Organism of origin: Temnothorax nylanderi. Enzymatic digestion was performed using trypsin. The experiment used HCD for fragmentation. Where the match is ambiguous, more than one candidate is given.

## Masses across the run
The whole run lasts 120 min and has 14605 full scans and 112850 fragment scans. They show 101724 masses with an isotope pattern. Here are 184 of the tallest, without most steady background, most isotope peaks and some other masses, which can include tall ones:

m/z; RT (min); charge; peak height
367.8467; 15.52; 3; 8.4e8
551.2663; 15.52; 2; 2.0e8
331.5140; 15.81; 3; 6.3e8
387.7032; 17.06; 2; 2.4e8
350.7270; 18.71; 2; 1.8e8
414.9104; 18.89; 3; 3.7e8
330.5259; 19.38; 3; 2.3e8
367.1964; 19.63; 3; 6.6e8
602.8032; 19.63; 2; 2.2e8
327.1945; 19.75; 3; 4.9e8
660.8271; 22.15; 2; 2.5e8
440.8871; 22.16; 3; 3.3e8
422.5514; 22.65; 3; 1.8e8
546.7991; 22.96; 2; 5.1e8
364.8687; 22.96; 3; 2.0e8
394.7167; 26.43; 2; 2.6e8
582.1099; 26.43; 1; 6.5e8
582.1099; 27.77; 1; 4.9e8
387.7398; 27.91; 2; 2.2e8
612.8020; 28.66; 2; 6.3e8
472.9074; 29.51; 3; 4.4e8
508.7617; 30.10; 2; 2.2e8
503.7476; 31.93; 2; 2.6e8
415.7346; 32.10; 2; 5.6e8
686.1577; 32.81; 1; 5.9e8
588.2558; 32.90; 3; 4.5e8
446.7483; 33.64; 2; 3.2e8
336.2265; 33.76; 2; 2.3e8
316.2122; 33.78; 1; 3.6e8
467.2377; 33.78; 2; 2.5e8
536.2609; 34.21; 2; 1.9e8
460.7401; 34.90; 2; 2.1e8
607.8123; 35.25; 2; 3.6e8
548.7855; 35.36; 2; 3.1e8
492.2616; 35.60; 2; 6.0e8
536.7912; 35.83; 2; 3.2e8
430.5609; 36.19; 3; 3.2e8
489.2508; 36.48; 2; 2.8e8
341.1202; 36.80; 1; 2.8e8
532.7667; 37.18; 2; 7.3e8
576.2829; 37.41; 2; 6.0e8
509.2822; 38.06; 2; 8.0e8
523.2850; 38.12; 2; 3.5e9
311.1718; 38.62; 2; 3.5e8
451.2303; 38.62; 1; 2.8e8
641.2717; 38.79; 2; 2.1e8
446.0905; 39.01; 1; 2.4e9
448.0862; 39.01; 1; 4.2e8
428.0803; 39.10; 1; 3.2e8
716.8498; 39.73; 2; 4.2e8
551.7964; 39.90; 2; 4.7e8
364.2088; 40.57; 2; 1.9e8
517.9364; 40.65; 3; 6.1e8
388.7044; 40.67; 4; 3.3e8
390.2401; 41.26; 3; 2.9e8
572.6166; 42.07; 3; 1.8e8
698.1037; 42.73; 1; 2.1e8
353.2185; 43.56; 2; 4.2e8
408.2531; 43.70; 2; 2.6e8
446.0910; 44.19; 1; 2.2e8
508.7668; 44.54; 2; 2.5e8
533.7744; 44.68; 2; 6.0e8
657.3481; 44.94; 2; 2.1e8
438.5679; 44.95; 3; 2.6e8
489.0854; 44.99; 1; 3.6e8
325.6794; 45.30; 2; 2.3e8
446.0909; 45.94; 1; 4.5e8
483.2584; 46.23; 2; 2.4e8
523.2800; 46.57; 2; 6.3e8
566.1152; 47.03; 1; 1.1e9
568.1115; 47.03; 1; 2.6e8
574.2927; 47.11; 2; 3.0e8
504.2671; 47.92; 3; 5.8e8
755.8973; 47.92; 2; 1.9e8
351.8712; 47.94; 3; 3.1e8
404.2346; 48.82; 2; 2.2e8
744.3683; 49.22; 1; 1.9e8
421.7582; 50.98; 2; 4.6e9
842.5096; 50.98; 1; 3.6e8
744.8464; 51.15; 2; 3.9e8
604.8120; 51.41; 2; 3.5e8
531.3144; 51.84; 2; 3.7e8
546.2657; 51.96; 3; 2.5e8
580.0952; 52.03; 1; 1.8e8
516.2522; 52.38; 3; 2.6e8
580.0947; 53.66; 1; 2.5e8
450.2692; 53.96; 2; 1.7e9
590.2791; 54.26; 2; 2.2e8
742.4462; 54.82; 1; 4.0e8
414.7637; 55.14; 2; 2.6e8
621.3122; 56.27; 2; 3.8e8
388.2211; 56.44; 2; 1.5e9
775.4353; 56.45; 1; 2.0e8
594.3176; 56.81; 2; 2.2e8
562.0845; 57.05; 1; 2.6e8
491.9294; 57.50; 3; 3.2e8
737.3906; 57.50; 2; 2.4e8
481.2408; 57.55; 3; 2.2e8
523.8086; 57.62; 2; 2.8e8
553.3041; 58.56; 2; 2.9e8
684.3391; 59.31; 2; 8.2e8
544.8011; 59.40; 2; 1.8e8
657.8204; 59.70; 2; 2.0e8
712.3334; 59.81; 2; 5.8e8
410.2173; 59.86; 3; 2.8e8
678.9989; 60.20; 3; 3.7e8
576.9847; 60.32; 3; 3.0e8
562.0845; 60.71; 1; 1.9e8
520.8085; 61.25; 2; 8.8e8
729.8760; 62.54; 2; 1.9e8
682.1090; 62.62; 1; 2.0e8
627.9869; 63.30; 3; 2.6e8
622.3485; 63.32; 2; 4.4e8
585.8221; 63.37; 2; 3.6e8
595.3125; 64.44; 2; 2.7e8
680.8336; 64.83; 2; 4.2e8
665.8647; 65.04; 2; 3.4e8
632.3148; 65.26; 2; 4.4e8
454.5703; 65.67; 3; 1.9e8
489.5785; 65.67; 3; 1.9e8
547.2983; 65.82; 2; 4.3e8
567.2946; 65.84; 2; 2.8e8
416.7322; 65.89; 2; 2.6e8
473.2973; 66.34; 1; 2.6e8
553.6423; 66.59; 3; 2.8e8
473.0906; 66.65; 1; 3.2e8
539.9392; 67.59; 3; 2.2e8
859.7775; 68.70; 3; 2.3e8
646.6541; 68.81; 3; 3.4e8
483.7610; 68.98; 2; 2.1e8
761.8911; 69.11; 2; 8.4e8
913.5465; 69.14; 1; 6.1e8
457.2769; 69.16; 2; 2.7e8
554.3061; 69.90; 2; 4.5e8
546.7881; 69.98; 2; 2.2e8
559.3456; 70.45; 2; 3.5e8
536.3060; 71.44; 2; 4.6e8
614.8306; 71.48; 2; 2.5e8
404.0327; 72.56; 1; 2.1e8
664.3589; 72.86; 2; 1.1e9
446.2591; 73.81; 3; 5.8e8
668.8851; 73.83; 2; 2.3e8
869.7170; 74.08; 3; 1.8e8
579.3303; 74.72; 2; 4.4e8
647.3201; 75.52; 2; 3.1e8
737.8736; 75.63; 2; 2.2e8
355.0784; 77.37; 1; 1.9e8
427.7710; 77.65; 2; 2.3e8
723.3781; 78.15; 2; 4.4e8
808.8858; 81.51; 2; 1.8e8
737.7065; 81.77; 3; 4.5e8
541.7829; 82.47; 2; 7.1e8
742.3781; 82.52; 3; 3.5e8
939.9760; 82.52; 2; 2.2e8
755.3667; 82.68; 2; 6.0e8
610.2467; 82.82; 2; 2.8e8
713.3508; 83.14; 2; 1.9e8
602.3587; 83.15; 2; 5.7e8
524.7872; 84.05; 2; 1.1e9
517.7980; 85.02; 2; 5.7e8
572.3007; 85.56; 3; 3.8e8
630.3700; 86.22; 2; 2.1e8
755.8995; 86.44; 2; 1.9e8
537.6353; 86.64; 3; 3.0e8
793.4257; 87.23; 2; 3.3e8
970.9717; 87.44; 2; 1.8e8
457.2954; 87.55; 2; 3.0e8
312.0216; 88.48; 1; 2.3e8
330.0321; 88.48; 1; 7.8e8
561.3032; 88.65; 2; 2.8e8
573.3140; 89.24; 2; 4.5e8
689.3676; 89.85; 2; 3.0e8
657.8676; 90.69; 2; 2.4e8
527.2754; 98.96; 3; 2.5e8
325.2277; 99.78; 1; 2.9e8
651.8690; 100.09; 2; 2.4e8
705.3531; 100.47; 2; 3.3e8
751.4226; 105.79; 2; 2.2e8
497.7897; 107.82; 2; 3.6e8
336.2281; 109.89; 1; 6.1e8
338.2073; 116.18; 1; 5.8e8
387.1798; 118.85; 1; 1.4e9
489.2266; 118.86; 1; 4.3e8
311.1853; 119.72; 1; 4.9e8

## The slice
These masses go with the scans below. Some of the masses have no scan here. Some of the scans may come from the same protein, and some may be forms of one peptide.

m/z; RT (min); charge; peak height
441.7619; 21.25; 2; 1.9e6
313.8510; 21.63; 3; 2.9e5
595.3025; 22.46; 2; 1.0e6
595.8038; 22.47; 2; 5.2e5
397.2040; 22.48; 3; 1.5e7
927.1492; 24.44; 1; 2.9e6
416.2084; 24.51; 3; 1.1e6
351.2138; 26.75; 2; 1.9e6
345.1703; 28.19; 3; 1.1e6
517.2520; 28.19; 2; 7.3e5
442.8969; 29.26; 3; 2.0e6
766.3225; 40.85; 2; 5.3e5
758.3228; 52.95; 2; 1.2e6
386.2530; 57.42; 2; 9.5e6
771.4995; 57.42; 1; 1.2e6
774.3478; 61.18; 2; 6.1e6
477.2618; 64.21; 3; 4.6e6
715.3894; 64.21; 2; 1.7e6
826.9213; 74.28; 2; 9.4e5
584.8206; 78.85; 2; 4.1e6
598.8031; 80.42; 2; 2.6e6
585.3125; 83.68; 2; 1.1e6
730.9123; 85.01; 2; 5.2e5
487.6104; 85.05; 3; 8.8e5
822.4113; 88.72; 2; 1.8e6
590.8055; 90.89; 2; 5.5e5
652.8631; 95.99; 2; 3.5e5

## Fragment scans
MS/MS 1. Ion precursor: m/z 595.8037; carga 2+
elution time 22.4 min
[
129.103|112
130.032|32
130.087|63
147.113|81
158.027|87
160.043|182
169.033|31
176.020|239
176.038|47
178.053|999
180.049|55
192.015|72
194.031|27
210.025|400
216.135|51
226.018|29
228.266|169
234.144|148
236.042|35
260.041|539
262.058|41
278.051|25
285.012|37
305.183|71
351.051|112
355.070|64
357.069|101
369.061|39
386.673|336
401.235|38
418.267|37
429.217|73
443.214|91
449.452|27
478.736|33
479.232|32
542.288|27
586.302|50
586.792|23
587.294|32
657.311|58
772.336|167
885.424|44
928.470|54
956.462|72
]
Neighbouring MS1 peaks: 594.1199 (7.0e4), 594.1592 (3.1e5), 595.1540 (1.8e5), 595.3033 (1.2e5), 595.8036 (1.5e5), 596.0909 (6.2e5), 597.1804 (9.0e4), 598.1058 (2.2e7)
Labelled peaks:
y1 +K 147.113
y2 +S 234.144
y3 +A 305.183
y4 +L 418.267
b4 542.288
b5 +D 657.311
b6 +D 772.336
b6++ 386.673
b7 +L 885.424
b7++ 443.214
b8 +A 956.462
b8++ 478.736
y1-H2O 129.103
y1-NH3 130.087
y2-H2O 216.135
y4-NH3 401.235
a8 928.470
p-H2O++ 586.302
p-NH3++ 586.792
p-NH3++ M+1 587.294
ID: RTFHDDLASK via the M+1 peak
Estimated probability: 0.99

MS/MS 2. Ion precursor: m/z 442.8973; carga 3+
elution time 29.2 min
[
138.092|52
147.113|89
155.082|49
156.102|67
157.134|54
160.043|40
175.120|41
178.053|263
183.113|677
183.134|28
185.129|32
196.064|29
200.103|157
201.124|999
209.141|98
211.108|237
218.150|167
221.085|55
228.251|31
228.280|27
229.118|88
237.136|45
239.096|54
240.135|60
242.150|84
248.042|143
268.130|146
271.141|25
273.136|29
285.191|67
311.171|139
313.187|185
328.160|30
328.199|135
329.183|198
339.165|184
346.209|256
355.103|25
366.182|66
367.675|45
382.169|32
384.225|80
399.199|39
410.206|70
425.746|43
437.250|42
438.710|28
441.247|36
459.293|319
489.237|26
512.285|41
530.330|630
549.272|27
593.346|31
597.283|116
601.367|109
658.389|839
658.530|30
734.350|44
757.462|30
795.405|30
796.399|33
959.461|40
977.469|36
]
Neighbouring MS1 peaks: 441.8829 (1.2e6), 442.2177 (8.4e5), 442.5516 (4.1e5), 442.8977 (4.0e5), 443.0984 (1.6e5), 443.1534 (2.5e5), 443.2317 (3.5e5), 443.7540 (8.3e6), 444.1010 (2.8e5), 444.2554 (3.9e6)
Labelled peaks:
y1 +R 175.120
y3 +VY 437.250
y4 +C(+57.02) 597.283
y5 +H 734.350
y5++ 367.675
y7++ +AA 438.710
y8 +T 977.469
y8++ 489.237
b2 +HV 237.136
b6 593.346
y8-H2O 959.461
a2 209.141
ID: HVLTAAHC(+57.02)VYR
Estimated probability: 0.90

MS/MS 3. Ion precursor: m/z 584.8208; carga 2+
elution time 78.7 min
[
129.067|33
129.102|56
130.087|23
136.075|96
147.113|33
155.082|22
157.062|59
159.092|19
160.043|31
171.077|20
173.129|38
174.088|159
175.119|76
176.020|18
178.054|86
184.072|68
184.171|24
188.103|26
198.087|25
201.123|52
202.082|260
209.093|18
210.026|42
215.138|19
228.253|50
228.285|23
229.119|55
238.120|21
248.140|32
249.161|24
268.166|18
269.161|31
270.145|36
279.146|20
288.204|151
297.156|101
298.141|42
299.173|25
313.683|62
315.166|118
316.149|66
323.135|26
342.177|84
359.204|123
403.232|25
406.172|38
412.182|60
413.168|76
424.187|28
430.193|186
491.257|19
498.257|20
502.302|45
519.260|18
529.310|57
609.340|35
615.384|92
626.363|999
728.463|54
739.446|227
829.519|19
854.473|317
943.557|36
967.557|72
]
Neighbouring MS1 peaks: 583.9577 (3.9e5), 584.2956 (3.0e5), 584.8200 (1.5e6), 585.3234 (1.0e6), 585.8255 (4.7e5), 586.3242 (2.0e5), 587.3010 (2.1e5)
Labelled peaks:
y1 +R 175.119
y3 +PS 359.204
y5 +GI 529.310
y6 +P 626.363
y6++ 313.683
y7 +I 739.446
y8 +D 854.473
y9 +I 967.557
b2 +NS 202.082
b3 +I 315.166
b4 +D 430.193
y3-NH3 342.177
y6-NH3 609.340
b2-H2O 184.072
b3-H2O 297.156
b3-NH3 298.141
b4-H2O 412.182
b4-NH3 413.168
a2 174.088
int. PG 155.082
int. SI-CO 173.129
int. SI 201.123
int. ID 229.119
int. IPG 268.166
int. SID 316.149
ID: NSIDIPGIPSR
Estimated probability: 0.99
Another precursor seems to contribute: EPNTLIVDIR, charge 2, m/z 585.33; its peaks: y2 288.204, y3 403.232, y4 502.302, y5 615.384, y6 728.463, y7 829.519, y8 943.557

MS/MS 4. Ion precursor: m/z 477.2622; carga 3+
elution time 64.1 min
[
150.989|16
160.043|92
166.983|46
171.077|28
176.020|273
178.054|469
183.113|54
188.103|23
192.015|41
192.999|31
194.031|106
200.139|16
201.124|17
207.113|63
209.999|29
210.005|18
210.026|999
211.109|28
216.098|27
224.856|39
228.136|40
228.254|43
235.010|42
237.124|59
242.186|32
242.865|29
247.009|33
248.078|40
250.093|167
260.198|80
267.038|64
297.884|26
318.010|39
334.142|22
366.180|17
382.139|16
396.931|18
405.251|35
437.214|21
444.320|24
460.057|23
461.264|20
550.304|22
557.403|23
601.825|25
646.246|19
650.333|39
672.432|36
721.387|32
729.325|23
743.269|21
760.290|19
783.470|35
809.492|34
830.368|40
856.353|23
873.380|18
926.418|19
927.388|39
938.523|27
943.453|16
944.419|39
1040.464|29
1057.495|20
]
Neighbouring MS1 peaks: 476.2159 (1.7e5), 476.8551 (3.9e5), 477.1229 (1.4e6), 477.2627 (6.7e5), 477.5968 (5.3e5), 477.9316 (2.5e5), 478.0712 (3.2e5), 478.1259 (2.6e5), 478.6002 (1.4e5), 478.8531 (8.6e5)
Labelled peaks:
y2 +IK 260.198
y4 +AI 444.320
y5 +I 557.403
y6 +D 672.432
y7 +H 809.492
y7++ 405.251
y8 +E 938.523
y10++ +TY 601.825
b2 +LN 228.136
b7 873.380
b9 +IA 1057.495
y2-H2O 242.186
y8-NH3++ 461.264
y11-NH3++ 650.333
b2-NH3 211.109
b7-NH3 856.353
b9-NH3 1040.464
a2 200.139
ID: LNTYEHDIAIIK
Estimated probability: 0.90

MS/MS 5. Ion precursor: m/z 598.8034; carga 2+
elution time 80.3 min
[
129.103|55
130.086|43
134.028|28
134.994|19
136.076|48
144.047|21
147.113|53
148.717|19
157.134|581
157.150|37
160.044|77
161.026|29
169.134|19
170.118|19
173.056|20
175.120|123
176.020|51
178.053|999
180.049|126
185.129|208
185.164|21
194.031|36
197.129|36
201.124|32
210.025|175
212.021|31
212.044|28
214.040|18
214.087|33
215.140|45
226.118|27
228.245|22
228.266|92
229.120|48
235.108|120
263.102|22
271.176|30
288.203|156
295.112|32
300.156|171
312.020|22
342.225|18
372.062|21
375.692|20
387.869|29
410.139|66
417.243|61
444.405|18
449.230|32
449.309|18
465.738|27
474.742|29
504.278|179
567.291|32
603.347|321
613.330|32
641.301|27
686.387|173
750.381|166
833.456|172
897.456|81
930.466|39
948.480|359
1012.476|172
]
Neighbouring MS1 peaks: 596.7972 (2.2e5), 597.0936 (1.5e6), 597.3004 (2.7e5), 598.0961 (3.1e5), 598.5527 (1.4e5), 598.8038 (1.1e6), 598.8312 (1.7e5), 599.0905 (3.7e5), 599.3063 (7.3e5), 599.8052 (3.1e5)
Labelled peaks:
y1 +R 175.120
y2 +I 288.203
y3 +E 417.243
y4 +S 504.278
y5 +V 603.347
y6 +M(+15.99) 750.381
y6++ 375.692
y7 +F 897.456
y7++ 449.230
y8 +D 1012.476
b2 +AL 185.129
b3 +D 300.156
y2-NH3 271.176
y6-CH4SO 686.387
y7-CH4SO 833.456
y8-CH4SO 948.480
a2 157.134
int. DFM(+15.99) 410.139
ID: ALDFM(+15.99)VSEIR
Estimated probability: 0.99

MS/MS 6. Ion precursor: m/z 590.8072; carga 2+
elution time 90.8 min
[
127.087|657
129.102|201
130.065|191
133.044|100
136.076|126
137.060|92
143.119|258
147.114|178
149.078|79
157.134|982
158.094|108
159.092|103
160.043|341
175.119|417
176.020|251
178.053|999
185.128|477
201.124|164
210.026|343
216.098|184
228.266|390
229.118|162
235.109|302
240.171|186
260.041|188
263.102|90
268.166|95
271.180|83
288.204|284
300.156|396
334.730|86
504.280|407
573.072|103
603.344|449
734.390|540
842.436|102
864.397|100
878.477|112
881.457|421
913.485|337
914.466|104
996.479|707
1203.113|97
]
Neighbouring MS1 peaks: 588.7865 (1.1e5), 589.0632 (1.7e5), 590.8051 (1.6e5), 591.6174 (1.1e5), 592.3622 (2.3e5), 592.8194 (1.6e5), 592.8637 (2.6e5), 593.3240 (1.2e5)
Relative to scan 5, the neutral mass is about 15.99 Da lighter. The peaks in common include that scan's b2, b3, y1, y2, y4 and y5. Moved by the same mass: that scan's y6 to 734.390, y7 to 881.457, y8 to 996.479.
Labelled peaks:
y1 +R 175.119
y2 +I 288.204
y4 +SE 504.280
y5 +V 603.344
y6 +M 734.390
y7 +F 881.457
y8 +D 996.479
b2 +AL 185.128
b3 +D 300.156
y1-NH3 158.094
y2-NH3 271.180
a2 157.134
int. LD-CO 201.124
int. LD 229.118
int. DF-CO 235.109
int. DF 263.102
ID: ALDFMVSEIR
Estimated probability: 0.99

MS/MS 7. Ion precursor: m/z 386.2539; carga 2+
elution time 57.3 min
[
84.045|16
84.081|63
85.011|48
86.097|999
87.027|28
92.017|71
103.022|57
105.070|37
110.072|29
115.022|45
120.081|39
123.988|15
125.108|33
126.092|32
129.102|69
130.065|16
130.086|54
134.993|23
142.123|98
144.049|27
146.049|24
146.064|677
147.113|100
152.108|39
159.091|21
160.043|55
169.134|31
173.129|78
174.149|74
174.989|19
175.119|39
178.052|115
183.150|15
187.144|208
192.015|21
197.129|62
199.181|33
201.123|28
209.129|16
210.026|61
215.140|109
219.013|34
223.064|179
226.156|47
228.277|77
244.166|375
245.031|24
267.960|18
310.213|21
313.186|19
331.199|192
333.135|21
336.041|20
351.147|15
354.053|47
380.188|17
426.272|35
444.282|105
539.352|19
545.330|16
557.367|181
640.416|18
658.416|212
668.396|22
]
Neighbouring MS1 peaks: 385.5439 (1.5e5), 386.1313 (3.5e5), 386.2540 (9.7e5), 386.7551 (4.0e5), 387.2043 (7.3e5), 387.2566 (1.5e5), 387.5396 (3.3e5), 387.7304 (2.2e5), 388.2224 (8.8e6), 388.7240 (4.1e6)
Labelled peaks:
y1 +K 147.113
y2 +P 244.166
y3 +S 331.199
y4 +L 444.282
y5 +I 557.367
y6 +T 658.416
b2 +LT 215.140
y1-H2O 129.102
y1-NH3 130.086
y2-H2O 226.156
y3-H2O 313.186
y4-H2O 426.272
y5-H2O 539.352
b2-H2O 197.129
b3-H2O 310.213
a2 187.144
int. LS-CO 173.129
int. LS 201.123
imm. K-NH3 84.081
imm. L/I 86.097
ID: LTILSPK
Estimated probability: 0.99

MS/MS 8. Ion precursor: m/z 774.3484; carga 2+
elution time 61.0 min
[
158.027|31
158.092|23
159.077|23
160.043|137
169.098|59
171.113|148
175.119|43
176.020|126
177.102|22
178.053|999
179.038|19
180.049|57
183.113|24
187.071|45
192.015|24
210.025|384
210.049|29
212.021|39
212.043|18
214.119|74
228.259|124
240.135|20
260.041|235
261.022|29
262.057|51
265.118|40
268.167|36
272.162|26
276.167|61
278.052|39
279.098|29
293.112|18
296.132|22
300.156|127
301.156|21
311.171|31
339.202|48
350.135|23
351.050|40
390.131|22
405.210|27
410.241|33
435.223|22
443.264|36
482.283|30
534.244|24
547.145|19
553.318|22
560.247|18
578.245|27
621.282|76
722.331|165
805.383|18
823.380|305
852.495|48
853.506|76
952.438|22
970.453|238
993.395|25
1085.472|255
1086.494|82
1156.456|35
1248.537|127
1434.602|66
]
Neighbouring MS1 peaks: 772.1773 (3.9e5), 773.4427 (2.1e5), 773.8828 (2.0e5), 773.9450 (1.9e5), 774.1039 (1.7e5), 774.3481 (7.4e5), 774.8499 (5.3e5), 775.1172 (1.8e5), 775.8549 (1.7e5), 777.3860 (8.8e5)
Labelled peaks:
y1 +R 175.119
y2 +T 276.167
y3 +E 405.210
y5 +SE 621.282
y6 +T 722.331
y7 +T 823.380
y8 +F 970.453
y9 +D 1085.472
y10 +Y 1248.537
y12 +GE 1434.602
b2 +LG 171.113
b3 +E 300.156
b5 +YD 578.245
y1-NH3 158.092
y8-H2O 952.438
a3 272.162
int. GEY 350.135
ID: LGEYDFTTSEETR
Estimated probability: 0.99

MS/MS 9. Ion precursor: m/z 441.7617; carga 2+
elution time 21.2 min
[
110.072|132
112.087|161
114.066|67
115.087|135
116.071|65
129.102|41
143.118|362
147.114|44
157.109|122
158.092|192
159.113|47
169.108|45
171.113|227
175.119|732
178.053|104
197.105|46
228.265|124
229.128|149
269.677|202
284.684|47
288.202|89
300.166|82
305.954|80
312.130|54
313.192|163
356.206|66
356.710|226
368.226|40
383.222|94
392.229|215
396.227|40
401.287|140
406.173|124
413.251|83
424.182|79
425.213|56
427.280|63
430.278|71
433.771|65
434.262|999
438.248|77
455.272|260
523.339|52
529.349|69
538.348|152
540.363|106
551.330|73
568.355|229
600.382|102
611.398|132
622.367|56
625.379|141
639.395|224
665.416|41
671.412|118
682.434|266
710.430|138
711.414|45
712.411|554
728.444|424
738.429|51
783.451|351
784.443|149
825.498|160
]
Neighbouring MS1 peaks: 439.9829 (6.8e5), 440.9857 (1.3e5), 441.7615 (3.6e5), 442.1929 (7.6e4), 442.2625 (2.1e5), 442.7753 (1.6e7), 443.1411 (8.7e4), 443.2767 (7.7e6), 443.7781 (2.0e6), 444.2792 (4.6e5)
Labelled peaks:
y1 +R 175.119
y2 +I 288.202
y3 +I 401.287
y4 +H 538.348
y4++ 269.677
y5 +S 625.379
y5++ 313.192
y6 +S 712.411
y6++ 356.710
y7 +A 783.451
y7++ 392.229
b2 +VA 171.113
y1-H2O 157.109
y1-NH3 158.092
y7-H2O++ 383.222
a2 143.118
int. SSH 312.130
int. SSHI 425.213
imm. H 110.072
imm. R-NH3 112.087
ID: VASSHIIR
Estimated probability: 0.99

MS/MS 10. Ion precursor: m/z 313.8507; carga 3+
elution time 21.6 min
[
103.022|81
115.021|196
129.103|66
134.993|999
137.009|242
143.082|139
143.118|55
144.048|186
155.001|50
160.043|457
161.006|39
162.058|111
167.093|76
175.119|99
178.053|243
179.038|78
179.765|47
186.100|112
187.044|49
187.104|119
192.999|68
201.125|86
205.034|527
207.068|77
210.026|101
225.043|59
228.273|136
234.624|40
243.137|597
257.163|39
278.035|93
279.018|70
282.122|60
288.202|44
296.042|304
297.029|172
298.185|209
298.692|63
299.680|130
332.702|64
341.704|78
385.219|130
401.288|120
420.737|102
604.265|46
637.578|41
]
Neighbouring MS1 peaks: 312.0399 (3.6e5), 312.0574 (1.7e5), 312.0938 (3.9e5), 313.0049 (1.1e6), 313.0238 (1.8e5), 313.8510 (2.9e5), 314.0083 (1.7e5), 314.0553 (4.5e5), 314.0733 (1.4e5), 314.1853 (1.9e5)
Labelled peaks:
y1 +R 175.119
y2 +I 288.202
y3 +I 401.288
y4++ +H(+57.02) 298.185
y5++ +S 341.704
y6++ +S 385.219
y7++ +A 420.737
y5-H2O++ 332.702
a2 143.118
ID: VASSH(+57.02)IIR
Estimated probability: 0.40

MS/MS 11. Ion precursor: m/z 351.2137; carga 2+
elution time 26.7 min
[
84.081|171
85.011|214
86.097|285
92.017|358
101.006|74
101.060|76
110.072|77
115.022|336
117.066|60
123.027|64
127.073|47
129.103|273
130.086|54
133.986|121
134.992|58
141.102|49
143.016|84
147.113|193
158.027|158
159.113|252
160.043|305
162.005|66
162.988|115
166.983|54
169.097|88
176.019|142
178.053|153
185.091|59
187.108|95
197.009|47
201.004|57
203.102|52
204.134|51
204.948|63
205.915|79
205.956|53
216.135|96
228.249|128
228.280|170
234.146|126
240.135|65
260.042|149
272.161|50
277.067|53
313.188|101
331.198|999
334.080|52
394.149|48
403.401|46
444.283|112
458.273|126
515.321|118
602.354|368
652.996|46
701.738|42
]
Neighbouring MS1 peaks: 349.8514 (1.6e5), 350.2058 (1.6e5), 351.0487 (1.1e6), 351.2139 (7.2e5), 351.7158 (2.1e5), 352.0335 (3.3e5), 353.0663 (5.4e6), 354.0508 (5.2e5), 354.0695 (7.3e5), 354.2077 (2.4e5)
Labelled peaks:
y1 +K 147.113
y2 +S 234.146
y4 +PI 444.283
y5 +A 515.321
y6 +S 602.354
b2 +VS 187.108
y1-H2O 129.103
y1-NH3 130.086
y2-H2O 216.135
b2-H2O 169.097
b3-H2O 240.135
a2 159.113
imm. K-NH3 84.081
imm. L/I 86.097
ID: VSAPISK
Estimated probability: 0.85

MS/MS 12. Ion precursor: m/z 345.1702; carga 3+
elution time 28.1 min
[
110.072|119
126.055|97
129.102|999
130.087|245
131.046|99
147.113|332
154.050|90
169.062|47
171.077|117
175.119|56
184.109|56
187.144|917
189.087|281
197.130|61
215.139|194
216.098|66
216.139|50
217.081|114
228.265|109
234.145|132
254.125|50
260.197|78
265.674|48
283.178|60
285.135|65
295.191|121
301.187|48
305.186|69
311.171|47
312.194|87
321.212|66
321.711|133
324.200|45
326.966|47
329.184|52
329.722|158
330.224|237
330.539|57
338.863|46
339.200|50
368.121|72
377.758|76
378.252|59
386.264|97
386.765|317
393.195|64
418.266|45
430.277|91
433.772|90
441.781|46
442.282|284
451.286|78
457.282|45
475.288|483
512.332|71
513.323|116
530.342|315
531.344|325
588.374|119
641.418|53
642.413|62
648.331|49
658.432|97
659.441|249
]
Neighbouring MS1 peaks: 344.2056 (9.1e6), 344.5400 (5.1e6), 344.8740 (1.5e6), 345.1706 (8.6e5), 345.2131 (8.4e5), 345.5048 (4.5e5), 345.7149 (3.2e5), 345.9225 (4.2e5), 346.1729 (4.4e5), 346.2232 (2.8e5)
Labelled peaks:
y1 +K 147.113
y2 +S 234.145
y3 +A 305.186
y4 +L 418.266
y6 +DD 648.331
y7++ +H 393.195
y1-H2O 129.102
y1-NH3 130.087
imm. H 110.072
ID: TFHDDLASK
Estimated probability: 0.90

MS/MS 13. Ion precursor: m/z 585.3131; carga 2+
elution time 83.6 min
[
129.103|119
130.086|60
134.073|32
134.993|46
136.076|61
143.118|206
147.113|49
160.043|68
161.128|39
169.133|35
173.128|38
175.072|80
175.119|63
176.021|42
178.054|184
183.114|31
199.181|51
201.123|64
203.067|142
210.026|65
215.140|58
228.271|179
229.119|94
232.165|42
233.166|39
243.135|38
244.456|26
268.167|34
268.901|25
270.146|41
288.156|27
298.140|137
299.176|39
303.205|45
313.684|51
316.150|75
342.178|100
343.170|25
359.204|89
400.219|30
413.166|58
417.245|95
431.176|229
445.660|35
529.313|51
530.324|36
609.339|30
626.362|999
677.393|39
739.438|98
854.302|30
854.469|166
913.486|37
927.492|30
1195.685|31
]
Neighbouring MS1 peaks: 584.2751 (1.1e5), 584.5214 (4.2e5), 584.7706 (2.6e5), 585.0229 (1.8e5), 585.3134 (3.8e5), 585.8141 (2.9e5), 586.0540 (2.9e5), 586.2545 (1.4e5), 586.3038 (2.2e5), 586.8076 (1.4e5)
Relative to scan 3, the neutral mass is about 0.98 Da heavier. The peaks in common include scan 3's y1, y3, y5, y6, y6++, y7 and y8. Shifted by that mass: scan 3's b2 to 203.067, b3 to 316.150, b4 to 431.176.
Labelled peaks:
y1 +R 175.119
y3 +PS 359.204
y5 +GI 529.313
y6 +P 626.362
y6++ 313.684
y7 +I 739.438
y8 +D 854.469
b2 +N(+0.98)S 203.067
b3 +I 316.150
b4 +D 431.176
y3-NH3 342.178
y6-NH3 609.339
b3-H2O 298.140
b4-H2O 413.166
a2 175.072
a3 288.156
int. SI-CO 173.128
int. SI-H2O 183.114
int. SI 201.123
int. ID 229.119
int. IPG 268.167
ID: N(+0.98)SIDIPGIPSR
Estimated probability: 0.99

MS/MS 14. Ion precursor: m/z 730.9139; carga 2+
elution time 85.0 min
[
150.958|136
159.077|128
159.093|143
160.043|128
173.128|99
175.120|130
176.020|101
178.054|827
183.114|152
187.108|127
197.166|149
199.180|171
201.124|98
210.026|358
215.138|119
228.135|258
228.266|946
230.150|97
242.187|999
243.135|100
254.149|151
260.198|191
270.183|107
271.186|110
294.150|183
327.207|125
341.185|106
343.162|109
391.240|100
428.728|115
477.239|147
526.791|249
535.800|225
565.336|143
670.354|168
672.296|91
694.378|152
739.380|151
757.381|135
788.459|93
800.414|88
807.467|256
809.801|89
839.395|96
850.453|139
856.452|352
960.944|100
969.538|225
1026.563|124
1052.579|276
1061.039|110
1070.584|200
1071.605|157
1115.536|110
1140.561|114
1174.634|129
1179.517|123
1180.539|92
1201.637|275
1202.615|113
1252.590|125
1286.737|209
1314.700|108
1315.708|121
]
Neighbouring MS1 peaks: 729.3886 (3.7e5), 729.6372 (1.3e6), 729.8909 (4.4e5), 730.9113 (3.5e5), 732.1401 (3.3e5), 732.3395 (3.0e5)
Labelled peaks:
y2 +LK 260.198
y3 +M 391.240
b6 670.354
b7 +S 757.381
b8 +V 856.452
b8++ 428.728
b9 +L 969.538
b10 +T 1070.584
b10++ 535.800
b11 +M 1201.637
b12 +L 1314.700
y2-H2O 242.187
b7-H2O 739.380
b10-H2O 1052.579
b10-H2O++ 526.791
b12 M+1 1315.708
ID: RLPSTDSVLTMLK
Estimated probability: 0.99

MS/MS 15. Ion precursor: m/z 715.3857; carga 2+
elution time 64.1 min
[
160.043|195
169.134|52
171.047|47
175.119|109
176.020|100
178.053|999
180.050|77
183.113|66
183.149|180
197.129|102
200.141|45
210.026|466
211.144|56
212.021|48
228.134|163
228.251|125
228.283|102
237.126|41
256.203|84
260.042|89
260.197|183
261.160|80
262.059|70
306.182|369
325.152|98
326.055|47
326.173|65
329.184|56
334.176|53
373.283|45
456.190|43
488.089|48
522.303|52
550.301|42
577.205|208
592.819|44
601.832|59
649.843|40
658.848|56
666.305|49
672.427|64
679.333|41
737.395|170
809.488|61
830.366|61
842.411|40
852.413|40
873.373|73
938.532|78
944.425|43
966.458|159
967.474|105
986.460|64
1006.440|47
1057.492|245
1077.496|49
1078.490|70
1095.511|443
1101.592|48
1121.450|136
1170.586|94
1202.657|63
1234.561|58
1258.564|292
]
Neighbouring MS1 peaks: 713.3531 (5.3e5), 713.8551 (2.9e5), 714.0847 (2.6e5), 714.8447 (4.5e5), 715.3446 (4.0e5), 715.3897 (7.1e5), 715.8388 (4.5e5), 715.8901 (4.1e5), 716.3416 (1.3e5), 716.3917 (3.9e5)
Same neutral mass as scan 4, at another charge and at about the same time. Shared peaks include scan 4's b2, b7, b9, y2, y6, y7, y8 and y10++.
Labelled peaks:
y2 +IK 260.197
y3 +I 373.283
y6 +DIA 672.427
y7 +H 809.488
y8 +E 938.532
y9 +Y 1101.592
y10 +T 1202.657
y10++ 601.832
y11++ +N 658.848
b2 +LN 228.134
b3 +T 329.184
b7 873.373
b8 +I 986.460
b9 +A 1057.492
b10 +I 1170.586
y10-H2O++ 592.819
y11-H2O++ 649.843
a2 200.141
ID: LNTYEHDIAIIK
Estimated probability: 0.99

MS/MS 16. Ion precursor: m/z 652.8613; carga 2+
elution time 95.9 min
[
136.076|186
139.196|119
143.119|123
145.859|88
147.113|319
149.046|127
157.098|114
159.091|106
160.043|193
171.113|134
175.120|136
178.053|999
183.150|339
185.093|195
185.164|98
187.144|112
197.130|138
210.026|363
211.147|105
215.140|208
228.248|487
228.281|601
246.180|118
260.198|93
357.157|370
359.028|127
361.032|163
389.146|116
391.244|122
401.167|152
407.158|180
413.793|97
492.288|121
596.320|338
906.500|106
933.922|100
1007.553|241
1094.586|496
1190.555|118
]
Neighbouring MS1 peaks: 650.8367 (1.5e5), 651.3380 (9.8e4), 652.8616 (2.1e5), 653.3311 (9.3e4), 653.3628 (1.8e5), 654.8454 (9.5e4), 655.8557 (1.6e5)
Labelled peaks:
y1 +K 147.113
y2 +L 260.198
y3 +M 391.244
y4 +T 492.288
y8 906.500
y9 +T 1007.553
y10 +S 1094.586
y11++ +P 596.320
b2 +LP 211.147
a2 183.150
int. PSTD 401.167
ID: LPSTDSVLTMLK
Estimated probability: 0.99

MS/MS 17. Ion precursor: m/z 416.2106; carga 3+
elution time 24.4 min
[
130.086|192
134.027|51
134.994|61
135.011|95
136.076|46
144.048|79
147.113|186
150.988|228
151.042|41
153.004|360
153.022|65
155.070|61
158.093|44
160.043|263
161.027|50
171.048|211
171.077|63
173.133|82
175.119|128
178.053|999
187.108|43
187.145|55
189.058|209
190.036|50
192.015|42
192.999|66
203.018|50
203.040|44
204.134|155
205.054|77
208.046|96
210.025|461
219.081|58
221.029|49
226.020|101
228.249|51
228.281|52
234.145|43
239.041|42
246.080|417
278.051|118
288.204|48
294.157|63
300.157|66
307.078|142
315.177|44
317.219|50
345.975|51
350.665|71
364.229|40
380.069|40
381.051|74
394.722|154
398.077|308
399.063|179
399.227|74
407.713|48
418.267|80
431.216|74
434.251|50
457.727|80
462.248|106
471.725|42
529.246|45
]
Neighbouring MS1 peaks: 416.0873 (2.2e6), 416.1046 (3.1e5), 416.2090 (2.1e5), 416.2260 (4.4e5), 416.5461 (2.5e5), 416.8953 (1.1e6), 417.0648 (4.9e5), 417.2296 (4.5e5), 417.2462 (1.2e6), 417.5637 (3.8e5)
Labelled peaks:
y1 +K 147.113
y2 +S 234.145
y4 +LA 418.267
b2 +(+57.02)-RT 315.177
b2++ 158.093
b3 +F 462.248
b4++ +H 300.157
b7++ +DDL 471.725
y1-NH3 130.086
y8-H2O++ 457.727
a3 434.251
ID: (+57.02)-RTFHDDLASK
Estimated probability: 0.30

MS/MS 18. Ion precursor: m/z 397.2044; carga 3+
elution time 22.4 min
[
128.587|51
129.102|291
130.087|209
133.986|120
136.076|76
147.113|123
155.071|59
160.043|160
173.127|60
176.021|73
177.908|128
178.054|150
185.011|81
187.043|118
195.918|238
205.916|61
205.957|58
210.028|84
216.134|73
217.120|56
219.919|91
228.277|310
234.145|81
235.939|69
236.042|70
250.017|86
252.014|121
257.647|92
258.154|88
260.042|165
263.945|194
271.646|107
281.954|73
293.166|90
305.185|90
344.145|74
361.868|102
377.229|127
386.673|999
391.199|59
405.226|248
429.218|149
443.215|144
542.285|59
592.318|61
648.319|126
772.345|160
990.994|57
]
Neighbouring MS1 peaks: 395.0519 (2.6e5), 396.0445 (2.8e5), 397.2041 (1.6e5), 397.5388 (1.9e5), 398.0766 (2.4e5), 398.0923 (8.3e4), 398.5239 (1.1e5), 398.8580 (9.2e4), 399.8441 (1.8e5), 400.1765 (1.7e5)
Against scan 12, the neutral mass is about 156.10 Da heavier. Shared peaks include scan 12's y1, y2, y3 and y6.
Labelled peaks:
y1 +K 147.113
y2 +S 234.145
y3 +A 305.185
y6 +DDL 648.319
b2 +RT 258.154
b3 +F 405.226
b4 +H 542.285
b4++ 271.646
b6 +DD 772.345
b6++ 386.673
b7++ +L 443.215
y1-H2O 129.102
y1-NH3 130.087
y2-H2O 216.134
y2-NH3 217.120
a3 377.229
p-H2O+++ 391.199
int. DDL 344.145
ID: RTFHDDLASK
Estimated probability: 0.99

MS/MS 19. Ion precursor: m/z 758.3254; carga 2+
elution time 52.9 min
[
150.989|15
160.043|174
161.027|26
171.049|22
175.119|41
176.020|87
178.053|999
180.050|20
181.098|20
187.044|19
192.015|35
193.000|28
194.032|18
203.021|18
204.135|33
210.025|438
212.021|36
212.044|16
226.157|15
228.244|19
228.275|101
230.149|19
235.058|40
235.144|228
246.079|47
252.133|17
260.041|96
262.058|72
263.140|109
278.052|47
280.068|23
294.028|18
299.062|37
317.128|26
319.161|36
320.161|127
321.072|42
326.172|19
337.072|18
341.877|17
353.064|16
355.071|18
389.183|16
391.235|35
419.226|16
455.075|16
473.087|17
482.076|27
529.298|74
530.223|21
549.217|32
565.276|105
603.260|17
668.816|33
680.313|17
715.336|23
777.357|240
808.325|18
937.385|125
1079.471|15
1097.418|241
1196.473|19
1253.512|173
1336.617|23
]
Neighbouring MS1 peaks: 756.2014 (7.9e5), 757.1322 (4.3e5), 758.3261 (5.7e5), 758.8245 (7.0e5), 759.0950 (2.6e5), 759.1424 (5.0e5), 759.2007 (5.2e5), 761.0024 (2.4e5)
Labelled peaks:
y1 +R 175.119
y5 565.276
y6 +D 680.313
y7 +P 777.357
y7++ 389.183
y8 +C(+57.02) 937.385
y9 +C(+57.02) 1097.418
y9++ 549.217
y10 +V 1196.473
y11 +G 1253.512
b2 +YV 263.140
b3 +G 320.161
b4 +V 419.226
a2 235.144
a4 391.235
int. GVC(+57.02) 317.128
ID: YVGVC(+57.02)C(+57.02)PDSMTAR
Estimated probability: 0.99

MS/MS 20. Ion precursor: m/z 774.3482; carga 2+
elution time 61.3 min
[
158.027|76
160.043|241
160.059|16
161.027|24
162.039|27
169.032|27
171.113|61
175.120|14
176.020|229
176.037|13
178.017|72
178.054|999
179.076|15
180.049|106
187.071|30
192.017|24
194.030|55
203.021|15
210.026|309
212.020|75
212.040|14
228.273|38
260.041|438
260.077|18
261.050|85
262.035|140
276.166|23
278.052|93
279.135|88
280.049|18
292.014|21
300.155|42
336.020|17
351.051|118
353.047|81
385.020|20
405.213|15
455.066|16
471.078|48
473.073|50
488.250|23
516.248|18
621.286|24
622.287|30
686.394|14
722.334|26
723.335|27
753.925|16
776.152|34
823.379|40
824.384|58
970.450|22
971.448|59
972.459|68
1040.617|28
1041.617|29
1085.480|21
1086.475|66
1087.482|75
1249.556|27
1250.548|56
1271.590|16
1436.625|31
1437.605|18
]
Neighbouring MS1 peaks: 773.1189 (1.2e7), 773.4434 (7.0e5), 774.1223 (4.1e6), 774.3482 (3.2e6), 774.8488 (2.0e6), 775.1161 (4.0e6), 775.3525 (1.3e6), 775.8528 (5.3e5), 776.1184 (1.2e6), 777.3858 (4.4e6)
The same precursor as scan 8 and at about the same time. Recurring here: scan 8's y1, y2, y3, y5, y6, y7, y8 and y9.
Labelled peaks:
y1 +R 175.120
y2 +T 276.166
y3 +E 405.213
y5 +SE 621.286
y6 +T 722.334
y7 +T 823.379
y8 +F 970.450
y9 +D 1085.480
b2 +LG 171.113
b3 +E 300.155
y4-H2O 516.248
ID: LGEYDFTTSEETR
Estimated probability: 0.90

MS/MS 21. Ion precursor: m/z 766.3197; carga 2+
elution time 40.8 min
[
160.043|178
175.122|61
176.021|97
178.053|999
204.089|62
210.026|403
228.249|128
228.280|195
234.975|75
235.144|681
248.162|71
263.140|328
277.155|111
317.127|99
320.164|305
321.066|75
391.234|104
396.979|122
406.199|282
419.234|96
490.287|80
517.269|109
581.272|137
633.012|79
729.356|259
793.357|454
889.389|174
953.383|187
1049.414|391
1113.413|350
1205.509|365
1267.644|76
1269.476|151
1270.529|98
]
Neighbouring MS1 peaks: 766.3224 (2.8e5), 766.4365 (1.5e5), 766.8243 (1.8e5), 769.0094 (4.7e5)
Against scan 19, this peptide measures about 15.99 Da heavier. Recurring here: scan 19's b2, b3 and b4. Shifted by that mass: scan 19's y5 to 581.272, y7 to 793.357, y8 to 953.383, y9 to 1113.413.
Labelled peaks:
y5 581.272
y7 +PD 793.357
y8 +C(+57.02) 953.383
y9 +C(+57.02) 1113.413
b2 +YV 263.140
b3 +G 320.164
b4 +V 419.234
y7-CH4SO 729.356
y8-CH4SO 889.389
y9-CH4SO 1049.414
y11-CH4SO 1205.509
a2 235.144
a4 391.234
int. GVC(+57.02) 317.127
ID: YVGVC(+57.02)C(+57.02)PDSM(+15.99)TAR
Estimated probability: 0.99

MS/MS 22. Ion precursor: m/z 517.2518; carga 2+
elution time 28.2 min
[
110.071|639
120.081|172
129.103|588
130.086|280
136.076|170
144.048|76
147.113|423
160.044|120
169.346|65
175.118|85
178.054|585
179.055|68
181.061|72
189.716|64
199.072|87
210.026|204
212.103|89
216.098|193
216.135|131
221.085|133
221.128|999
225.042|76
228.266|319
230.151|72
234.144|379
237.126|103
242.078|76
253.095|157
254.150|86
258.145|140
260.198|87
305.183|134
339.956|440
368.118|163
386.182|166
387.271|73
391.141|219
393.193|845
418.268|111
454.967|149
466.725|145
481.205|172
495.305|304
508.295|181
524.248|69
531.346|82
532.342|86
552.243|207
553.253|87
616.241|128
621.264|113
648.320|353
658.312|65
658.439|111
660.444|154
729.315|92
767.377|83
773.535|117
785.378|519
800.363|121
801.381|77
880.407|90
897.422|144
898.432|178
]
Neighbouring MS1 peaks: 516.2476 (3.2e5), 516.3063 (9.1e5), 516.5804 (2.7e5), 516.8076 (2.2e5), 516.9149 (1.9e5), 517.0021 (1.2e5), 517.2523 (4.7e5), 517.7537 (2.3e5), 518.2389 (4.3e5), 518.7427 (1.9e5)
The same neutral mass as scan 12, at another charge and at about the same time. The peaks in common include scan 12's y1, y2, y3, y4, y6 and y7++.
Labelled peaks:
y1 +K 147.113
y2 +S 234.144
y3 +A 305.183
y4 +L 418.268
y6 +DD 648.320
y7 +H 785.378
y7++ 393.193
y8++ +F 466.725
b3 +TFH 386.182
b5 +DD 616.241
b6 +L 729.315
b7 +A 800.363
y1-H2O 129.103
y1-NH3 130.086
y2-H2O 216.135
y5-H2O++ 258.145
y7-H2O 767.377
a2 221.128
int. HD 253.095
int. HDD 368.118
int. HDDL 481.205
imm. H 110.071
imm. F 120.081
ID: TFHDDLASK
Estimated probability: 0.99

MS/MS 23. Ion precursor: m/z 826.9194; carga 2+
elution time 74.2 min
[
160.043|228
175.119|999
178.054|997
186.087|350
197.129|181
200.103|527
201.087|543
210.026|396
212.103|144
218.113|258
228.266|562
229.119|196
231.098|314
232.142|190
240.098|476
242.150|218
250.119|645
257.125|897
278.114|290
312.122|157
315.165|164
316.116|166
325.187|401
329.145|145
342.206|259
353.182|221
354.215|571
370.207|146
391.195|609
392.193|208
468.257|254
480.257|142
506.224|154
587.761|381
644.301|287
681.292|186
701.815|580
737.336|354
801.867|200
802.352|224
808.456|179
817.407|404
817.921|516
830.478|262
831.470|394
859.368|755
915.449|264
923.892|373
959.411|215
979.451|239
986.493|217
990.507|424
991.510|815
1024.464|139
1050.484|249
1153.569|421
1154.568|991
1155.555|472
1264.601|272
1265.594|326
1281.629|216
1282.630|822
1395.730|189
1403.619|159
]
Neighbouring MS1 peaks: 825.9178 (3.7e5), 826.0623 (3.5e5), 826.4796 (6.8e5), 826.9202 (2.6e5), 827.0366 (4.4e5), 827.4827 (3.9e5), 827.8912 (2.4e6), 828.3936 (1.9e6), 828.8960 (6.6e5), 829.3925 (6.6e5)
Labelled peaks:
y1 +R 175.119
y3 +TD 391.195
y8 830.478
y9 +C(+57.02) 990.507
y10 +Y 1153.569
y11 +Q 1281.629
b2 +QG 186.087
b3 +A 257.125
b4 +I 370.207
y11-NH3 1264.601
b3-NH3 240.098
b4-NH3 353.182
b5-H2O 480.257
b6-NH3 644.301
p-NH3++ 817.407
int. GAI 242.150
y9 M+1 991.510
y10 M+1 1154.568
y11-NH3 M+1 1265.594
y11 M+1 1282.630
ID: QGAIQYC(+57.02)GGVLITDR via the M+2 peak
Estimated probability: 0.99

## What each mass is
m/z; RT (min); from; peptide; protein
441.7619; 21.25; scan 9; VASSHIIR; Alpha,alpha-trehalose-phosphate synthase [UDP-forming] isoform X1 (A0A6J1PQ94)
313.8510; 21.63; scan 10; VASSH(+57.02)IIR (only a guess); Alpha,alpha-trehalose-phosphate synthase [UDP-forming] isoform X1 (A0A6J1PQ94), if the peptide is right
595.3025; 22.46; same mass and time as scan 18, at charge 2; RTFHDDLASK; Phenoloxidase-activating factor 2 (A0A6J1QYM5)
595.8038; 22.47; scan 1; RTFHDDLASK via the M+1 peak; Phenoloxidase-activating factor 2 (A0A6J1QYM5)
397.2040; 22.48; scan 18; RTFHDDLASK; Phenoloxidase-activating factor 2 (A0A6J1QYM5)
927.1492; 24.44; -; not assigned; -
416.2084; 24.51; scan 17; (+57.02)-RTFHDDLASK (only a guess); Phenoloxidase-activating factor 2 (A0A6J1QYM5), if the peptide is right
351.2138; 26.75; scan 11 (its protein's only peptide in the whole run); VSAPISK; Uncharacterized protein (A0A4S2JSG7) (rests on one peptide)
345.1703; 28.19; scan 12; TFHDDLASK; Phenoloxidase-activating factor 2 (A0A6J1QYM5)
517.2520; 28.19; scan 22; TFHDDLASK; Phenoloxidase-activating factor 2 (A0A6J1QYM5)
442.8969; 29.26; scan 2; HVLTAAHC(+57.02)VYR; Phenoloxidase-activating factor 2 (A0A6J1QYM5)
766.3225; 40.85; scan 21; YVGVC(+57.02)C(+57.02)PDSM(+15.99)TAR; Phenoloxidase-activating factor 2 (A0A6J1QYM5)
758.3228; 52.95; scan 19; YVGVC(+57.02)C(+57.02)PDSMTAR; Phenoloxidase-activating factor 2 (A0A6J1QYM5)
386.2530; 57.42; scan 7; LTILSPK; Phenoloxidase-activating factor 2 (A0A6J1QYM5)
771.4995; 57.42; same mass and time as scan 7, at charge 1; LTILSPK; Phenoloxidase-activating factor 2 (A0A6J1QYM5)
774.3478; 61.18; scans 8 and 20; LGEYDFTTSEETR; Phenoloxidase-activating factor 2 (A0A6J1QYM5)
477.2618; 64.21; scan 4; LNTYEHDIAIIK; Phenoloxidase-activating factor 2 (A0A6J1QYM5)
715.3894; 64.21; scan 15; LNTYEHDIAIIK; Phenoloxidase-activating factor 2 (A0A6J1QYM5)
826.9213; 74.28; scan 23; QGAIQYC(+57.02)GGVLITDR via the M+2 peak; Phenoloxidase-activating factor 2 (A0A6J1QYM5)
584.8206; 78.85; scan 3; NSIDIPGIPSR; Alpha,alpha-trehalose-phosphate synthase [UDP-forming] isoform X1 (A0A6J1PQ94)
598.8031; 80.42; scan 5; ALDFM(+15.99)VSEIR; Phenoloxidase-activating factor 2 (A0A6J1QYM5)
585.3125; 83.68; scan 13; N(+0.98)SIDIPGIPSR; Alpha,alpha-trehalose-phosphate synthase [UDP-forming] isoform X1 (A0A6J1PQ94)
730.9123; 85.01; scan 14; RLPSTDSVLTMLK; Alpha,alpha-trehalose-phosphate synthase [UDP-forming] isoform X1 (A0A6J1PQ94)
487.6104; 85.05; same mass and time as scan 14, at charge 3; RLPSTDSVLTMLK; Alpha,alpha-trehalose-phosphate synthase [UDP-forming] isoform X1 (A0A6J1PQ94)
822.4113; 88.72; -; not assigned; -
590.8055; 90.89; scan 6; ALDFMVSEIR; Phenoloxidase-activating factor 2 (A0A6J1QYM5)
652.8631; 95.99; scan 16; LPSTDSVLTMLK; Alpha,alpha-trehalose-phosphate synthase [UDP-forming] isoform X1 (A0A6J1PQ94)

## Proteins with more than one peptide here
- Scans 1, 2, 4, 5, 6, 7, 8, 12, 15, 18, 19, 20, 21, 22 and 23: 9 peptides of Phenoloxidase-activating factor 2 (LOC112464586, A0A6J1QYM5, Temnothorax curvispinosus). These scans cover residues 76-82, 130-142, 145-154, 242-267, 277-299 and 306-317 of its 455 residues. Scan 17 may belong here too.
- Scans 3, 9, 13, 14 and 16: 4 peptides of Alpha,alpha-trehalose-phosphate synthase [UDP-forming] isoform X1 (LOC112454379, A0A6J1PQ94, Temnothorax curvispinosus). These scans cover residues 736-743, 749-761 and 774-784 of its 807 residues. Scan 10 may belong here too.